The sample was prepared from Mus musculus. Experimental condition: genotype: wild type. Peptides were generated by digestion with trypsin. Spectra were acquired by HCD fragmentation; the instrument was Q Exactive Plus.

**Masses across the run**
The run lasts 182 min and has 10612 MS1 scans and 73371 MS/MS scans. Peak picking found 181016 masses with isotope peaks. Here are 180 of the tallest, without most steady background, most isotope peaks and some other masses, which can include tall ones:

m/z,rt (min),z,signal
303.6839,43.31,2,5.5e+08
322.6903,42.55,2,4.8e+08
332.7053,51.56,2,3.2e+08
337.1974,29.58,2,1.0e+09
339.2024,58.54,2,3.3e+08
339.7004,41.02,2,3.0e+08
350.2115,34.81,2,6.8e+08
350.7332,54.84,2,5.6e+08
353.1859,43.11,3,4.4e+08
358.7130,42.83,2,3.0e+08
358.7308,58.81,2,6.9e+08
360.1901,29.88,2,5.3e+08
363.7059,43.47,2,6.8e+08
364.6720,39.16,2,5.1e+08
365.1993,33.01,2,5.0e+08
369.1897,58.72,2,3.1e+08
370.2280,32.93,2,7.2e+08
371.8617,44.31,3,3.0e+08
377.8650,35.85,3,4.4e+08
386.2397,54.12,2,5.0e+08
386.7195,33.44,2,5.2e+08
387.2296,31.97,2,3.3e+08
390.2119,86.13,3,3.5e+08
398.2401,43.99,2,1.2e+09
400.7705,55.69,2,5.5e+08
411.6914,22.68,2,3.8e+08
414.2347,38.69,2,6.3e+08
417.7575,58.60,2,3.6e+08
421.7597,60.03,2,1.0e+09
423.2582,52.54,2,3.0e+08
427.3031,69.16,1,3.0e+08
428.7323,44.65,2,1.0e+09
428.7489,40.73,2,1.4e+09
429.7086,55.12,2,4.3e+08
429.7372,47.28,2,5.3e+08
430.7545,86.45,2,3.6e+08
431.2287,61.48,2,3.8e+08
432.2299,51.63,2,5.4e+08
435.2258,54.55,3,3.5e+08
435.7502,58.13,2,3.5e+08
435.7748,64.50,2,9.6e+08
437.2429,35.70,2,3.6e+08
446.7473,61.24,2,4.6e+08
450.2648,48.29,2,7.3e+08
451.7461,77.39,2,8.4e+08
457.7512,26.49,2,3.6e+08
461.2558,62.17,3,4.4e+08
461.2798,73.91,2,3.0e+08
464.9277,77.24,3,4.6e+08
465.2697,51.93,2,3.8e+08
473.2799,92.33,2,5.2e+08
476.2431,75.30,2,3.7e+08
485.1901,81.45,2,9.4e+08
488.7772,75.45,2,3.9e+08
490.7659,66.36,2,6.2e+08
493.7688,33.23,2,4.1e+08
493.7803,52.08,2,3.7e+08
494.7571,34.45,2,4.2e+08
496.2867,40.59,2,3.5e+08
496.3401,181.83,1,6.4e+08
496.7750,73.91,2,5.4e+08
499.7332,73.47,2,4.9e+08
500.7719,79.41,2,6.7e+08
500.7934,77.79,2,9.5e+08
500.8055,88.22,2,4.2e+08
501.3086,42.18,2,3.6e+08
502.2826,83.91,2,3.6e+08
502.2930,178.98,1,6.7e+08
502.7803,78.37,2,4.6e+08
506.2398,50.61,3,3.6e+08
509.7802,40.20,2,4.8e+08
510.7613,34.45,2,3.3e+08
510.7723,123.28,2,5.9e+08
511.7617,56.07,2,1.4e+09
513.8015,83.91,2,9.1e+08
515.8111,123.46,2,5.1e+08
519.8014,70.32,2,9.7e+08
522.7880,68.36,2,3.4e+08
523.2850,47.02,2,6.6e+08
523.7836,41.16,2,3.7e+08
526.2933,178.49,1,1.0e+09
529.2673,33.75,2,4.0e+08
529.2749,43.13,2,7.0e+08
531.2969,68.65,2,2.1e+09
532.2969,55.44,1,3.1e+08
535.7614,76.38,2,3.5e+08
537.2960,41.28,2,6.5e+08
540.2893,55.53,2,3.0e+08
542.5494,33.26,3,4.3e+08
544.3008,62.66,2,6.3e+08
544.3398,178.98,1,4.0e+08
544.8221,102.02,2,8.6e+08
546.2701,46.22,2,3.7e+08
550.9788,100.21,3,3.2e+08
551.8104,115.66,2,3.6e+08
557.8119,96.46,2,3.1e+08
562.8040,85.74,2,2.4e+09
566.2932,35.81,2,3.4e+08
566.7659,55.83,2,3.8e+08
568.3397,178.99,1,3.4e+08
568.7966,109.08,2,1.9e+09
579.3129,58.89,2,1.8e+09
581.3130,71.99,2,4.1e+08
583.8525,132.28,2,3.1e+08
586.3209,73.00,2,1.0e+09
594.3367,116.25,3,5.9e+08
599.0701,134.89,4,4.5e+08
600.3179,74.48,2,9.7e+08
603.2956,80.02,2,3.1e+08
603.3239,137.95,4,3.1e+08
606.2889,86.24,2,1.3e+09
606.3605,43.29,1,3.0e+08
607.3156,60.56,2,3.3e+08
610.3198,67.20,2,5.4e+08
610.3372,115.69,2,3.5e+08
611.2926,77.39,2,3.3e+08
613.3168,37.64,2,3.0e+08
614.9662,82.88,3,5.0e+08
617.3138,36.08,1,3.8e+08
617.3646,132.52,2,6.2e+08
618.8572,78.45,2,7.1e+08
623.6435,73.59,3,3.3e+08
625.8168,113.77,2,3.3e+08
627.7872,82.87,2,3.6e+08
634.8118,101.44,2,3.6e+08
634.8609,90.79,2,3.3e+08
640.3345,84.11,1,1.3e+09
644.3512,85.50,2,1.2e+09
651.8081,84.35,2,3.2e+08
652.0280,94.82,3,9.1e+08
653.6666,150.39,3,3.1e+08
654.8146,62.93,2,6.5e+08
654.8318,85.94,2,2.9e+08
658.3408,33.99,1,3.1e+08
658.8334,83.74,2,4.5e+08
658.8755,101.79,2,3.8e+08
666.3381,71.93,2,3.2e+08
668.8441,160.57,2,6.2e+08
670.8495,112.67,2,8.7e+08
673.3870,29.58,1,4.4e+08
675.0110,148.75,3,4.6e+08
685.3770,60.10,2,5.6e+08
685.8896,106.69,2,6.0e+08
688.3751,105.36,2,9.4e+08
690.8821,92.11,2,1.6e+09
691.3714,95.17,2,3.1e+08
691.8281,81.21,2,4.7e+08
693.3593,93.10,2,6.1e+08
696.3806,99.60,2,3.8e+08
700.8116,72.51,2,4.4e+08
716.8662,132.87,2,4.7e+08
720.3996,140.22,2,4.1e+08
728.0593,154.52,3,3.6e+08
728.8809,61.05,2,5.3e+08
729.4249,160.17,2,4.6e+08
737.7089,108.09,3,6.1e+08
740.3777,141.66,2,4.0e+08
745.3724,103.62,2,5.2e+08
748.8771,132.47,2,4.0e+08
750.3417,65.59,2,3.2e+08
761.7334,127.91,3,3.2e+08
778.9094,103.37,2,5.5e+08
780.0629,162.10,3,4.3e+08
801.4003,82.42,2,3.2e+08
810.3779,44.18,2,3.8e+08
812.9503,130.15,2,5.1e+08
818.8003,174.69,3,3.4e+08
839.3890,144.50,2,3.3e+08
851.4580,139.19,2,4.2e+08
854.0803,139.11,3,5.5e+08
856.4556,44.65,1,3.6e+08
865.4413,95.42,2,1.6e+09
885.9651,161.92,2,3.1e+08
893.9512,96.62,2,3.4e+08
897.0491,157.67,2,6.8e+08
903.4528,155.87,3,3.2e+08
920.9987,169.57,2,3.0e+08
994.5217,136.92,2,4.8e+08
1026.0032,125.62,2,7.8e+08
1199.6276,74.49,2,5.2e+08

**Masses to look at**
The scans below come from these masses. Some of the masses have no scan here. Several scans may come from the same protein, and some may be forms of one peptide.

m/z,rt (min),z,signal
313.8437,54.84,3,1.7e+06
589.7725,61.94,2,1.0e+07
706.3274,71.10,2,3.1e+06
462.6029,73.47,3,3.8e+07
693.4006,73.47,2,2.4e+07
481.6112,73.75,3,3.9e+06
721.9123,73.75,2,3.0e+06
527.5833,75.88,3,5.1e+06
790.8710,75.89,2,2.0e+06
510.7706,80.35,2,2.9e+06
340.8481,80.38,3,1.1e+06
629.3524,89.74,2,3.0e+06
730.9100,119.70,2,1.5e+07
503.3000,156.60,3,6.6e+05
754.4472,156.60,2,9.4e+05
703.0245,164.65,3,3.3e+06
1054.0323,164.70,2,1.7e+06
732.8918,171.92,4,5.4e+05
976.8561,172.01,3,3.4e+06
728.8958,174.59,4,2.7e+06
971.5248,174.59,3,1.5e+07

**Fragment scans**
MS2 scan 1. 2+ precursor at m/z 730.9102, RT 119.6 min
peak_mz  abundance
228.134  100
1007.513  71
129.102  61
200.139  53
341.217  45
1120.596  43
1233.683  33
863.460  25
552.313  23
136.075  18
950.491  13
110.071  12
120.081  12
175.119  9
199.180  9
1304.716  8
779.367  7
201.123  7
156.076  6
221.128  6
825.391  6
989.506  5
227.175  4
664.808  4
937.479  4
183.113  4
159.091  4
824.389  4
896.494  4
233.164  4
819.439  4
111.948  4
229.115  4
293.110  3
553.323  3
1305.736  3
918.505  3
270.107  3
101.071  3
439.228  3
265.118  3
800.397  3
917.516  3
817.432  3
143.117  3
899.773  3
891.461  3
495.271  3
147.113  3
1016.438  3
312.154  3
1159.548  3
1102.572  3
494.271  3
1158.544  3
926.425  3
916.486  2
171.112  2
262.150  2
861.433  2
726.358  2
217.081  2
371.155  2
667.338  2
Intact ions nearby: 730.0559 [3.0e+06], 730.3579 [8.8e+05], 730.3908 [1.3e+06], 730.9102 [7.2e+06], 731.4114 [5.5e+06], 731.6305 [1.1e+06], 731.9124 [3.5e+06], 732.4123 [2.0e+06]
Call: (cam)-VALIGSPVDLTYR, probability 85%
From: NADH-ubiquinone oxidoreductase 75 kDa subunit, mitochondrial (Ndufs1, Q91VD9)
Fragment annotation: b2+ (228.134); y9+ (1007.513); a1+ (129.102); a2+ (200.139); b3+ (341.217); y10+ (1120.596); y11+ (1233.683); y7+ (863.460); y4+ (552.313); immonium Y (136.075); y8+ (950.491); y1+ (175.119); internal-LI-CO (199.180); y12+ (1304.716); internal-DL-CO (201.123); y9-H2O+ (989.506); internal-LI (227.175); internal-DL (229.115); y3+ (439.228); internal-TY (265.118); internal-IG-CO (143.117); internal-PVD (312.154); internal-IG (171.112); y5+ (667.338)

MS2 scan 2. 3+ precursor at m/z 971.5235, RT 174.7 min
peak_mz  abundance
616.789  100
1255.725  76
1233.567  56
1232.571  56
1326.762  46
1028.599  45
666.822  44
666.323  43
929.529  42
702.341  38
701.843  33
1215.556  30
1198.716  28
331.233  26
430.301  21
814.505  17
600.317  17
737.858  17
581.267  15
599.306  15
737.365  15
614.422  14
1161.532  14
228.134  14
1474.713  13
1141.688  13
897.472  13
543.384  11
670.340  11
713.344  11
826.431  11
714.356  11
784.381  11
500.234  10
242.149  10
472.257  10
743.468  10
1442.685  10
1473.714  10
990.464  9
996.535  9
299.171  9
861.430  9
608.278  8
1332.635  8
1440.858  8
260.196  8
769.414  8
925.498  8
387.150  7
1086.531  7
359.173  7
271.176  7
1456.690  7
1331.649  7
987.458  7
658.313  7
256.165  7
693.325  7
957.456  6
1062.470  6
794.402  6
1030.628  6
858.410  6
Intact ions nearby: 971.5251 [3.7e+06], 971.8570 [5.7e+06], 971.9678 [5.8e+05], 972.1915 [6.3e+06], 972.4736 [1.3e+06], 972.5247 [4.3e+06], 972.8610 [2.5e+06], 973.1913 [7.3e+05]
Call: VAGMLQNFEGNAVAAIAGGLVDAEALVALK, probability 99%
From: NADH-ubiquinone oxidoreductase 75 kDa subunit, mitochondrial (Ndufs1, Q91VD9)
Fragment annotation: y13+ (1255.725); b12+ 13C (1233.567); b12+ (1232.571); y14+ (1326.762); y10+ (1028.599); y9+ (929.529); b12-NH3+ (1215.556); y3+ (331.233); y4+ (430.301); y8+ (814.505); b6+ (600.317); y6+ (614.422); b11+ (1161.532); b3+ (228.134); b15+ 13C (1474.713); y11+ (1141.688); y5+ (543.384); b7+ (714.356); internal-LQ (242.149); b5+ (472.257); y7+ (743.468); b15+ (1473.714); b9+ (990.464); internal-IAGG (299.171); b8+ (861.430); y2+ (260.196); internal-DAEA (387.150); b4+ (359.173); b15-NH3+ (1456.690); b13+ (1331.649); internal-AAI (256.165)
Probable second peptide in the scan: TESALNIEVEFEYPFR, charge 2, m/z 972.47; its peaks: y6+ (858.410); y7+ (987.458); b10+ (1086.531); y11+ (1442.685)

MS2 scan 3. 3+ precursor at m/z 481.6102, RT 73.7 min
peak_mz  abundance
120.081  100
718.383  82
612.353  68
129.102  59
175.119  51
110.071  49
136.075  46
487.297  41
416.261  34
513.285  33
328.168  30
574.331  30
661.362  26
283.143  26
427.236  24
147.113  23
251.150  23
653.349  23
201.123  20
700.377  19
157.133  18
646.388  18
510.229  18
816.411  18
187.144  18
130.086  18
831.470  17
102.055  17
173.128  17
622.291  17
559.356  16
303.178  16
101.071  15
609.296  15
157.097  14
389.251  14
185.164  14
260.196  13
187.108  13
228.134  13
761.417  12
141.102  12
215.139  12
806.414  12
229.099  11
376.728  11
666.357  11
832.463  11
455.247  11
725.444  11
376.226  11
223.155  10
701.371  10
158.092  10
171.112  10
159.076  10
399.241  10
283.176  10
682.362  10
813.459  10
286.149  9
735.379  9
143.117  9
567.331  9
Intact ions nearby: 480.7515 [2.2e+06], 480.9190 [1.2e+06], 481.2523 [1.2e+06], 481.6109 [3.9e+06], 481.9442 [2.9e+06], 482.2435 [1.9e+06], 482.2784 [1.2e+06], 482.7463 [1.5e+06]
Call: (cam)-KPMVVLGSSALQR, probability 30%; alternatively KPM(cam)VVLGSSALQR, probability 25%; alternatively K(cam)PMVVLGSSALQR, probability 15%
From: NADH-ubiquinone oxidoreductase 75 kDa subunit, mitochondrial (Ndufs1, Q91VD9), if the peptide is right
Fragment annotation under the best match: y7+ (718.383); b5+ (612.353); y1+ (175.119); y4+ (487.297); y3+ (416.261); b4+ (513.285); internal-PMV (328.168); y5+ (574.331); y6+ (661.362); internal-PMVV (427.236); y7-H2O+ (700.377); y8+ (831.470); y2+ (303.178); immonium Q (101.071); b6+ (725.444); y1-NH3+ (158.092); b2+ (283.176); y8-H2O+ (813.459); y2-NH3+ (286.149)

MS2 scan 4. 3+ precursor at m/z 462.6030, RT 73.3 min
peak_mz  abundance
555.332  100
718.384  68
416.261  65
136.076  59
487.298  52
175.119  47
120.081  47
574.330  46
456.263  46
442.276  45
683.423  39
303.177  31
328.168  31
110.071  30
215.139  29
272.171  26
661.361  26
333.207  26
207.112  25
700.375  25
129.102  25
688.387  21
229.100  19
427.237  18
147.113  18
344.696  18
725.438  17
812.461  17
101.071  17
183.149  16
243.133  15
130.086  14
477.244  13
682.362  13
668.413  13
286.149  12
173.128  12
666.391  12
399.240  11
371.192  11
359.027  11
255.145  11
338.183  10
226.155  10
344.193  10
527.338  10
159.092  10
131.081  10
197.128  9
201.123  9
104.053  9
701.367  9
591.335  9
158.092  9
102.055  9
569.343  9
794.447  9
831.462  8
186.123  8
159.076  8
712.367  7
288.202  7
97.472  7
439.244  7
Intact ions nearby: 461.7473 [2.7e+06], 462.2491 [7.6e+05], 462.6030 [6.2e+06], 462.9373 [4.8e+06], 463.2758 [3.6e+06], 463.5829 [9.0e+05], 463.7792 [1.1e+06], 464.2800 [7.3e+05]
Call: KPMVVLGSSALQR, probability 99%
From: NADH-ubiquinone oxidoreductase 75 kDa subunit, mitochondrial (Ndufs1, Q91VD9)
Fragment annotation: b5+ (555.332); y7+ (718.384); y3+ (416.261); y4+ (487.298); y1+ (175.119); y5+ (574.330); b4+ (456.263); y2+ (303.177); internal-PMV (328.168); y6+ (661.361); y7-H2O+ (700.375); internal-PM (229.100); internal-PMVV (427.237); b7+ (725.438); b8+ (812.461); immonium Q (101.071); b6+ (668.413); y2-NH3+ (286.149); b2+ (226.155); a5+ (527.338); internal-SA-CO (131.081); immonium M (104.053); y1-NH3+ (158.092); y8+ (831.462); internal-SA (159.076)

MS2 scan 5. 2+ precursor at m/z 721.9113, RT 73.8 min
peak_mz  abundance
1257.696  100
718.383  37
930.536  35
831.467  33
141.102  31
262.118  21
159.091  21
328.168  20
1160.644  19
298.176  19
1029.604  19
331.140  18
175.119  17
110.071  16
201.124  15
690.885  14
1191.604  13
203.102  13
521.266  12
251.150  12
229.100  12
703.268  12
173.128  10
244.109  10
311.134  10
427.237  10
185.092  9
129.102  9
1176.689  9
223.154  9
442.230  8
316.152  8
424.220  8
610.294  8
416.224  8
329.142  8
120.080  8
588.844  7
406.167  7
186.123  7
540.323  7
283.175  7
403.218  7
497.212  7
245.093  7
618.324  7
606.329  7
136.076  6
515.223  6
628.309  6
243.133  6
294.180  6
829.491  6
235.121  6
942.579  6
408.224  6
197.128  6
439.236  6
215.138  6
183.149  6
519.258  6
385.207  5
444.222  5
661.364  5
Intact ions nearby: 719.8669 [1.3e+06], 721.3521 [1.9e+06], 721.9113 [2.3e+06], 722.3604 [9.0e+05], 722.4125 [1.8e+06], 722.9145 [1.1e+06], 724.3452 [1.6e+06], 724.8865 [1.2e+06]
Call: (cam)-KPMVVLGSSALQR, probability 50%; alternatively K(cam)PMVVLGSSALQR, probability 40%
From: NADH-ubiquinone oxidoreductase 75 kDa subunit, mitochondrial (Ndufs1, Q91VD9)
Fragment annotation under the best match: y12+ (1257.696); y7+ (718.383); y9+ (930.536); y8+ (831.467); internal-PMV (328.168); y11+ (1160.644); y10+ (1029.604); y1+ (175.119); internal-PMVV (427.237); b1+ (186.123); internal-PMVVL (540.323); b2+ (283.175); y6+ (661.364)

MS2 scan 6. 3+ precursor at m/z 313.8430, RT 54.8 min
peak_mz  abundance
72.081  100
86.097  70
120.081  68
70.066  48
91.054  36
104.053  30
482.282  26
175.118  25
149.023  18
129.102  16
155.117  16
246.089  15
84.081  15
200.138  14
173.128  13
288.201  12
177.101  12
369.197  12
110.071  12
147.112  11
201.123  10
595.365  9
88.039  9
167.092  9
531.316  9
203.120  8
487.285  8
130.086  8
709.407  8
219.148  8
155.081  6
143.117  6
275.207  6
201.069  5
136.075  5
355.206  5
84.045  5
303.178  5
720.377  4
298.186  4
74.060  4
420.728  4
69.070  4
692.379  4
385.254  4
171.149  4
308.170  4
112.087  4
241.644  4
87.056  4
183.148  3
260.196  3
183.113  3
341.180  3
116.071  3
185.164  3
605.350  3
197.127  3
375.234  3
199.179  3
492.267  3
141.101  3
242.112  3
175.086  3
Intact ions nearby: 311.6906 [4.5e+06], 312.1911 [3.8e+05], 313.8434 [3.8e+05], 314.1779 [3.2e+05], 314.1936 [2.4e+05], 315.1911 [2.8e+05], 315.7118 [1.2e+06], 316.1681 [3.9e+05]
Call: VMNILH(cam)R, probability 90%
From: NADH-ubiquinone oxidoreductase 75 kDa subunit, mitochondrial (Ndufs1, Q91VD9)
Fragment annotation: immonium V (72.081); immonium L/I (86.097); immonium M (104.053); y3+ (482.282); y1+ (175.118); internal-MN (246.089); y2+ (369.197); immonium H (110.071); y4+ (595.365); a2+ (203.120); y5+ (709.407); y5++ (355.206); y4++ (298.186); y6++ (420.728); y5-NH3+ (692.379); p-NH3+++ (308.170); immonium R-NH3 (112.087); y3++ (241.644); immonium N (87.056)

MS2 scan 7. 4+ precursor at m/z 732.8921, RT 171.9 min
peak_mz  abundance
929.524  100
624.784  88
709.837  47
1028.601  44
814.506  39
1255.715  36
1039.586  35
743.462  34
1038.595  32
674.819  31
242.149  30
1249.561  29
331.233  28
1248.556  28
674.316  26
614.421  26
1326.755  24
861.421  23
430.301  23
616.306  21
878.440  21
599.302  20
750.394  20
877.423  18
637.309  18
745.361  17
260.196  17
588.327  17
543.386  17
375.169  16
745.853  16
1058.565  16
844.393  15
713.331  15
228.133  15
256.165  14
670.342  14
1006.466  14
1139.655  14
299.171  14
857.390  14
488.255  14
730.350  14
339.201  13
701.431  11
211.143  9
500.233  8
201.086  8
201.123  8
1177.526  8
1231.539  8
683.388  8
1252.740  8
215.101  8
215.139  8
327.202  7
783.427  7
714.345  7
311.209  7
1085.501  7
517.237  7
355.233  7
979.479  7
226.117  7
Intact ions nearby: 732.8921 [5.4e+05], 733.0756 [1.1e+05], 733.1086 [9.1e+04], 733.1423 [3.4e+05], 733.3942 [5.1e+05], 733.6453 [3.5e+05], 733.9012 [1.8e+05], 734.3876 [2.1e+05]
Relative to scan 2, this peptide measures about 15.99 Da heavier. The peaks in common include that scan's y5+, y6+, y7+, y8+, y9+, y10+, y13+ and y14+. Shifted by that mass: scan 2's b4+ to 375.169, b5+ to 488.255, b6+ to 616.306, b7+ to 730.350, b8+ to 877.423.
Call: VAGM(ox)LQNFEGNAVAAIAGGLVDAEALVALK, probability 99%
From: NADH-ubiquinone oxidoreductase 75 kDa subunit, mitochondrial (Ndufs1, Q91VD9)
Fragment annotation: y9+ (929.524); y10+ (1028.601); y8+ (814.506); y13+ (1255.715); y7+ (743.462); internal-LQ (242.149); b12+ 13C (1249.561); y3+ (331.233); b12+ (1248.556); y6+ (614.421); y14+ (1326.755); y4+ (430.301); b6+ (616.306); b8+ (877.423); y2+ (260.196); y5+ (543.386); b4+ (375.169); b7-NH3+ (713.331); b3+ (228.133); internal-AAI (256.165); b9+ (1006.466); internal-IAGG (299.171); b5+ (488.255); b7+ (730.350); internal-AE (201.086); b11+ (1177.526); b12-NH3+ (1231.539); internal-VD (215.101); internal-AAIA (327.202); internal-VAAI (355.233)

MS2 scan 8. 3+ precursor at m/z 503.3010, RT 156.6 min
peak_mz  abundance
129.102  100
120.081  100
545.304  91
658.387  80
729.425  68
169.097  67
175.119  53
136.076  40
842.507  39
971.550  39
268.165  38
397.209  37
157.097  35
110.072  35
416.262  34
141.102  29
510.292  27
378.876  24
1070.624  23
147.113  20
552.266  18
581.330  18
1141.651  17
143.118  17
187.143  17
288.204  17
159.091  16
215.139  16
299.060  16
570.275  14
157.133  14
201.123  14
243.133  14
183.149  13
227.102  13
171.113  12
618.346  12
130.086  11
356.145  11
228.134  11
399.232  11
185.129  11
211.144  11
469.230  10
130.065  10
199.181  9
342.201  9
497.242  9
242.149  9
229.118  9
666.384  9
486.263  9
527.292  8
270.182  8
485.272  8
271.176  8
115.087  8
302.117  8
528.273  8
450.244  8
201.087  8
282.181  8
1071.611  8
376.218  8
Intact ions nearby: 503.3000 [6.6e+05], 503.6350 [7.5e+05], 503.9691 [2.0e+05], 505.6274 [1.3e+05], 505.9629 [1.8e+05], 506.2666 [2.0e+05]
Call: GVLPAVELAIEQIR, probability 99%
From: Gamma-aminobutyric acid type B receptor subunit 2 (Gabbr2, Q80T41)
Fragment annotation: a2+ (129.102); y4+ (545.304); y5+ (658.387); y6+ (729.425); internal-PA (169.097); y1+ (175.119); y7+ (842.507); y8+ (971.550); internal-PAV (268.165); internal-PAVE (397.209); b2+ (157.097); y3+ (416.262); internal-PA-CO (141.102); internal-PAVEL (510.292); y9+ (1070.624); internal-PAVELA (581.330); y10+ (1141.651); internal-AV-CO (143.118); y2+ (288.204); internal-EL-CO (215.139); internal-LA-CO (157.133); internal-VE-CO (201.123); internal-EL (243.133); internal-LP-CO (183.149); internal-AV (171.113); y3-NH3+ (399.232); internal-LA (185.129); internal-LP (211.144); internal-VEL (342.201); internal-QI (242.149); internal-VE (229.118); b7+ (666.384); y4-H2O+ (527.292); b3+ (270.182); y2-NH3+ (271.176); y4-NH3+ (528.273); internal-LPA (282.181)

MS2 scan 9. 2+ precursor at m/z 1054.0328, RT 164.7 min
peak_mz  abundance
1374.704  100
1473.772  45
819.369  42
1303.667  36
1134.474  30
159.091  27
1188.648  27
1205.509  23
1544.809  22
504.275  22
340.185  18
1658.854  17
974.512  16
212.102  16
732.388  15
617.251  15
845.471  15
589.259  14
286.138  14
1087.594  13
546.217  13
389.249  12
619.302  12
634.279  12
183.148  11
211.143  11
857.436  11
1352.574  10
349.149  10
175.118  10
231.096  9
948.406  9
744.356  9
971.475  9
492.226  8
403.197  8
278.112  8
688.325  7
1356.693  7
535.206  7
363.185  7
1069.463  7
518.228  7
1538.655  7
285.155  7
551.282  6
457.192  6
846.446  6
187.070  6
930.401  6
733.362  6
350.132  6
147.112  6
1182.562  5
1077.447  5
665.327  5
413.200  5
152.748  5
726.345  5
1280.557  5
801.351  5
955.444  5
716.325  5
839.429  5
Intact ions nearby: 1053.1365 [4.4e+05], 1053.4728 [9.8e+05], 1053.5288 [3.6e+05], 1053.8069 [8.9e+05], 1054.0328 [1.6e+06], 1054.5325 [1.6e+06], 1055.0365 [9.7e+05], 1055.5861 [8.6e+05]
Call: VGEYNAVADTLEIIN(deam)DTIR, probability 99%
From: Gamma-aminobutyric acid type B receptor subunit 2 (Gabbr2, Q80T41)
Fragment annotation: y12+ (1374.704); y13+ (1473.772); y11+ (1303.667); y10+ (1188.648); y14+ (1544.809); y4+ (504.275); y15+ (1658.854); y8+ (974.512); y6+ (732.388); b6-NH3+ (617.251); y7+ (845.471); b3+ (286.138); y9+ (1087.594); b5-NH3+ (546.217); y3+ (389.249); y5+ (619.302); b6+ (634.279); internal-YNA (349.149); y1+ (175.118); internal-YN (278.112); y12-H2O+ (1356.693); internal-NAV (285.155); internal-GE (187.070); internal-GEY (350.132); b7-NH3+ (716.325)

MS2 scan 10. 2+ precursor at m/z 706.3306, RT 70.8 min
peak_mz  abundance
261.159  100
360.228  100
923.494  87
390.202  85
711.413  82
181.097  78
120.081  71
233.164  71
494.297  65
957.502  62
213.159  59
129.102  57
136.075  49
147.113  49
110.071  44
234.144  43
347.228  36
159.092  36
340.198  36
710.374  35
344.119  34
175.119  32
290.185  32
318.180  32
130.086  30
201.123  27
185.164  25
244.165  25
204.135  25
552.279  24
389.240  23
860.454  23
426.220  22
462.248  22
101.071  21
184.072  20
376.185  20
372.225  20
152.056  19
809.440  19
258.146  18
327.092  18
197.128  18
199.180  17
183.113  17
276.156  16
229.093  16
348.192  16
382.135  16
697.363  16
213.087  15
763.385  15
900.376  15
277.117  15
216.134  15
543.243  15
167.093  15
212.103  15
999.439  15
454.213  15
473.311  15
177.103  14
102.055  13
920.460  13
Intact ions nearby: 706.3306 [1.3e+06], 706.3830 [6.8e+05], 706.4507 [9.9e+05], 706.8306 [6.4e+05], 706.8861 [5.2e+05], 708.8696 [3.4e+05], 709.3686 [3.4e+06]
Call: (cam)-GNDMQVGTYIEK, probability 70%
From: NADH-ubiquinone oxidoreductase 75 kDa subunit, mitochondrial (Ndufs1, Q91VD9), if the peptide is right
Fragment annotation: y1-H2O+ (129.102); immonium Y (136.075); y1+ (147.113); y6+ (710.374); b3+ (344.119); y1-NH3+ (130.086); y3+ (389.240); immonium Q (101.071); y7+ (809.440); y2-H2O+ (258.146); b3-NH3+ (327.092); y2+ (276.156); b2+ (229.093); immonium E (102.055)

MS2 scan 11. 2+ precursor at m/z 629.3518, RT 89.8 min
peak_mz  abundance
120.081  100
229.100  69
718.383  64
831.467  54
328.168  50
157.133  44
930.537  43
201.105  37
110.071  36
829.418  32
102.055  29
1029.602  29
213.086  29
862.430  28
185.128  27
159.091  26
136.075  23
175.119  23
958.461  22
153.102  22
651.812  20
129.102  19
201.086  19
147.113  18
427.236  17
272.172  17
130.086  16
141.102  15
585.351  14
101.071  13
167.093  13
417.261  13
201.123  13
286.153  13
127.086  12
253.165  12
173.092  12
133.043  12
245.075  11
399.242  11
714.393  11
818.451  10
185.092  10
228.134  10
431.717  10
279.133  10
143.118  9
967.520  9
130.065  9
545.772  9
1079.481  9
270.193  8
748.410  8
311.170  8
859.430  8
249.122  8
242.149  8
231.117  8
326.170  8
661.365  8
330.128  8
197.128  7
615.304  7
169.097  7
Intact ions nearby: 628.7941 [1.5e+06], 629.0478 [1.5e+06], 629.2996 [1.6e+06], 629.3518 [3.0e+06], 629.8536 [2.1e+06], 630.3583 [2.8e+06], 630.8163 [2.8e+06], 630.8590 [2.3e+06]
Against scan 4, this peptide measures about 128.10 Da lighter. Recurring here: scan 4's y1+, y6+, y7+ and y8+. Moved by the same mass: scan 4's b4+ to 328.168 (b3+ here), b5+ to 427.236 (b4+ here).
Call: PMVVLGSSALQR, probability 99%
From: NADH-ubiquinone oxidoreductase 75 kDa subunit, mitochondrial (Ndufs1, Q91VD9)
Fragment annotation: b2+ (229.100); y7+ (718.383); y8+ (831.467); b3+ (328.168); y9+ (930.537); a2+ (201.105); y10+ (1029.602); y1+ (175.119); b4+ (427.236); immonium Q (101.071); y2-NH3+ (286.153); a4+ (399.242); y6+ (661.365)

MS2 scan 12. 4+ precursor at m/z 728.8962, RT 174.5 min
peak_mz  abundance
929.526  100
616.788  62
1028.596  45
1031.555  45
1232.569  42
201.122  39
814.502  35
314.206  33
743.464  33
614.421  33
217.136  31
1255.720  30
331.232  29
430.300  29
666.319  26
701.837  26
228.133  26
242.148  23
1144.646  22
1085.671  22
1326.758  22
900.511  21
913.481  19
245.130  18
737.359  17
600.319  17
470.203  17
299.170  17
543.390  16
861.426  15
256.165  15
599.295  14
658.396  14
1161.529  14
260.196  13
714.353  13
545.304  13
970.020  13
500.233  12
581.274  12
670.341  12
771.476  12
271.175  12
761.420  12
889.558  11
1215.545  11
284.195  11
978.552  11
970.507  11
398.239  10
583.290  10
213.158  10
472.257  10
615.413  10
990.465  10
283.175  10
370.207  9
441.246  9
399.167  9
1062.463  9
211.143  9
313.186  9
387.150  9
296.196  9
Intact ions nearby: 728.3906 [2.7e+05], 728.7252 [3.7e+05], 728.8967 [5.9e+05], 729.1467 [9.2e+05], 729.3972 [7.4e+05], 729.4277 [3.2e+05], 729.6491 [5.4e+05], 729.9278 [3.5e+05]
The same neutral mass as scan 2, in a different charge state and at about the same time. Shared peaks include that scan's y5+, y6+, y7+, y8+, y9+, y10+, y13+ and y14+.
Call: VAGMLQNFEGNAVAAIAGGLVDAEALVALK, probability 99%
From: NADH-ubiquinone oxidoreductase 75 kDa subunit, mitochondrial (Ndufs1, Q91VD9)
Fragment annotation: y9+ (929.526); y10+ (1028.596); b12+ (1232.569); y8+ (814.502); y3-NH3+ (314.206); y7+ (743.464); y6+ (614.421); internal-ML-CO (217.136); y13+ (1255.720); y3+ (331.232); y4+ (430.300); b3+ (228.133); internal-LQ (242.148); y14+ (1326.758); internal-ML (245.130); b6+ (600.319); internal-IAGG (299.170); y5+ (543.390); b8+ (861.426); internal-AAI (256.165); b11+ (1161.529); y2+ (260.196); b7+ (714.353); b12-NH3+ (1215.545); internal-ALV (284.195); b6-NH3+ (583.290); internal-LV (213.158); b5+ (472.257); b9+ (990.465); internal-AVAA (313.186); internal-DAEA (387.150)

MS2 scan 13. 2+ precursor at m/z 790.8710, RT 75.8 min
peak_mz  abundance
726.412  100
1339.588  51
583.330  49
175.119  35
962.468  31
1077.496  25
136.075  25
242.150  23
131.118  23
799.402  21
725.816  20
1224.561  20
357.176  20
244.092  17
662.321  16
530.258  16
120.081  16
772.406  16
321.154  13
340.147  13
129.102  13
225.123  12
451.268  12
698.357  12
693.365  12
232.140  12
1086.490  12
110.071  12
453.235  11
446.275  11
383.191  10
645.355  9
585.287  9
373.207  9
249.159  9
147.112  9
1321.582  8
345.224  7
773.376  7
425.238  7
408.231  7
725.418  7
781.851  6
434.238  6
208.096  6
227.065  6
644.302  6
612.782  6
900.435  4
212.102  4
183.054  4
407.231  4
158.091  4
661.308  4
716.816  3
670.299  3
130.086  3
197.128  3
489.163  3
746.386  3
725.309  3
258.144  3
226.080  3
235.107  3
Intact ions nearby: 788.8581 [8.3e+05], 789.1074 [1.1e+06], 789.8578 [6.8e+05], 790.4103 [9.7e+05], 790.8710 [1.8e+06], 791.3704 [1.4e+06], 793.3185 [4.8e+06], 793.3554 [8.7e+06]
Call: IQDFN(deam)YTDHTLGR, probability 99%
From: Gamma-aminobutyric acid type B receptor subunit 2 (Gabbr2, Q80T41)
Fragment annotation: y11+ (1339.588); y5+ (583.330); y1+ (175.119); y8+ (962.468); y9+ (1077.496); immonium Y (136.075); b2+ (242.150); y7+ (799.402); y12-NH3++ (725.816); y10+ (1224.561); b3+ (357.176); internal-QD (244.092); immonium F (120.081); b3-NH3+ (340.147); b2-NH3+ (225.123); y6+ (698.357); y2+ (232.140); immonium H (110.071); y4+ (446.275); y11-H2O+ (1321.582); y3+ (345.224); y10++ (612.782); y1-NH3+ (158.091); y11++ (670.299)

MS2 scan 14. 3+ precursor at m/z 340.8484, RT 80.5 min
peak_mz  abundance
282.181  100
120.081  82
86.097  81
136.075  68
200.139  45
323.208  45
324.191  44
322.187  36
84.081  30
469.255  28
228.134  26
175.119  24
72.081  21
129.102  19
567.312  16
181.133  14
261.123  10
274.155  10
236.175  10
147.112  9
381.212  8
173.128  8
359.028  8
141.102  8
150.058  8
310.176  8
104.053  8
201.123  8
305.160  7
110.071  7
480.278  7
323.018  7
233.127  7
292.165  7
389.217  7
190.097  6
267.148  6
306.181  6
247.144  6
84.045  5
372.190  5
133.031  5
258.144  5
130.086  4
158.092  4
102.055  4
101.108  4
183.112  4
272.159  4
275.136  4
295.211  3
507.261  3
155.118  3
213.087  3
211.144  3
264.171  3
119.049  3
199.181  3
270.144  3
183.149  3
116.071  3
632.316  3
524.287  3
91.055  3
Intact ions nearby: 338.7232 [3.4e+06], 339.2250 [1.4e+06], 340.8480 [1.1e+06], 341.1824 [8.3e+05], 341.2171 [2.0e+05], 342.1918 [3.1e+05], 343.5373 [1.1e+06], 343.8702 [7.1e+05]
Call: KYPYFFR, probability 99%
From: Gamma-aminobutyric acid type B receptor subunit 2 (Gabbr2, Q80T41)
Fragment annotation: immonium F (120.081); immonium Y (136.075); y2+ (322.187); immonium K-NH3 (84.081); y3+ (469.255); y1+ (175.119); b2-H2O+ (274.155); y2-NH3+ (305.160); b2+ (292.165); b3+ (389.217); b3-NH3+ (372.190); y1-NH3+ (158.092); a1+ (101.108); b2-NH3+ (275.136); a2+ (264.171); y4+ (632.316)

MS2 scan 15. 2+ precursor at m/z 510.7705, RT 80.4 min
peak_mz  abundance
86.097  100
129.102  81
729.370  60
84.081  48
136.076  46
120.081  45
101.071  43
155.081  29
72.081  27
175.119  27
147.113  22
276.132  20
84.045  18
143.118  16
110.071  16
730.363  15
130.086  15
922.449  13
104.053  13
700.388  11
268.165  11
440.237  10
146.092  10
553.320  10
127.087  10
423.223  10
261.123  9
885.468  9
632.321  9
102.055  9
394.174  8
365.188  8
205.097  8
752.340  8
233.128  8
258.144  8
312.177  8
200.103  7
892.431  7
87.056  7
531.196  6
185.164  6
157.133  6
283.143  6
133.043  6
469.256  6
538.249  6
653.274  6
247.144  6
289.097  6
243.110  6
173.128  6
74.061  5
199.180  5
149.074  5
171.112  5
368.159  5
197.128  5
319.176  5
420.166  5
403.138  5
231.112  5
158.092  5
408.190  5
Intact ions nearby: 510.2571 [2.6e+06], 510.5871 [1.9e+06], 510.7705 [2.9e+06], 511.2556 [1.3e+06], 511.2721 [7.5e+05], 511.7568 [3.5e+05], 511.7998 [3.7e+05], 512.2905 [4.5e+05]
Same neutral mass as scan 14, at another charge and at about the same time. Shared peaks include that scan's y1+, y3+ and y4+.
Call: KYPYFFR, probability 99%
From: Gamma-aminobutyric acid type B receptor subunit 2 (Gabbr2, Q80T41)
Fragment annotation: y5+ (729.370); immonium K-NH3 (84.081); immonium Y (136.076); immonium F (120.081); y1+ (175.119); y4+ (632.321); y5++ (365.188); y6+ (892.431); y3+ (469.256); y1-NH3+ (158.092); internal-PYF (408.190)

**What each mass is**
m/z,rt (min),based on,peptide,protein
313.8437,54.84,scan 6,VMNILH(cam)R,Ndufs1
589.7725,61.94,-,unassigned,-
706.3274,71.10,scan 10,(cam)-GNDMQVGTYIEK (uncertain),"Ndufs1, if the peptide is right"
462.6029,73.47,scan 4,KPMVVLGSSALQR,Ndufs1
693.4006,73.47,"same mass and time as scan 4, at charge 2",KPMVVLGSSALQR,Ndufs1
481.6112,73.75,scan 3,(cam)-KPMVVLGSSALQR (only a guess),"Ndufs1, if the peptide is right"
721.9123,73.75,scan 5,(cam)-KPMVVLGSSALQR (site uncertain),Ndufs1
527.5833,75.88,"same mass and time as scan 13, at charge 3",IQDFN(deam)YTDHTLGR,Gabbr2
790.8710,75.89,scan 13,IQDFN(deam)YTDHTLGR,Gabbr2
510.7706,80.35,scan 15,KYPYFFR,Gabbr2
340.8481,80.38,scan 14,KYPYFFR,Gabbr2
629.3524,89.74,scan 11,PMVVLGSSALQR,Ndufs1
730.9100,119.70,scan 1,(cam)-VALIGSPVDLTYR,Ndufs1
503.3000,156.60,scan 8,GVLPAVELAIEQIR,Gabbr2
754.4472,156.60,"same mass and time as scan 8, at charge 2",GVLPAVELAIEQIR,Gabbr2
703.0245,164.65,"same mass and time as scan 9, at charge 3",VGEYNAVADTLEIIN(deam)DTIR,Gabbr2
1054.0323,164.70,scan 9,VGEYNAVADTLEIIN(deam)DTIR,Gabbr2
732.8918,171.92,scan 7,VAGM(ox)LQNFEGNAVAAIAGGLVDAEALVALK,Ndufs1
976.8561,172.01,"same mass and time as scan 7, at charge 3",VAGM(ox)LQNFEGNAVAAIAGGLVDAEALVALK,Ndufs1
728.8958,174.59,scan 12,VAGMLQNFEGNAVAAIAGGLVDAEALVALK,Ndufs1
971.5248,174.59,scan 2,VAGMLQNFEGNAVAAIAGGLVDAEALVALK,Ndufs1

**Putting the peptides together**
- Scans 1, 2, 4, 5, 6, 7, 11 and 12: 5 peptides of NADH-ubiquinone oxidoreductase 75 kDa subunit, mitochondrial (Ndufs1, Q91VD9). These scans cover residues 326-355, 429-441, 471-483 and 512-518 of its 727 residues. Scans 3 and 10 may belong here too.
- Scans 8, 9, 13, 14 and 15: 4 peptides of Gamma-aminobutyric acid type B receptor subunit 2 (Gabbr2, Q80T41). These scans cover residues 75-88, 167-173, 384-396 and 438-456 of its 940 residues.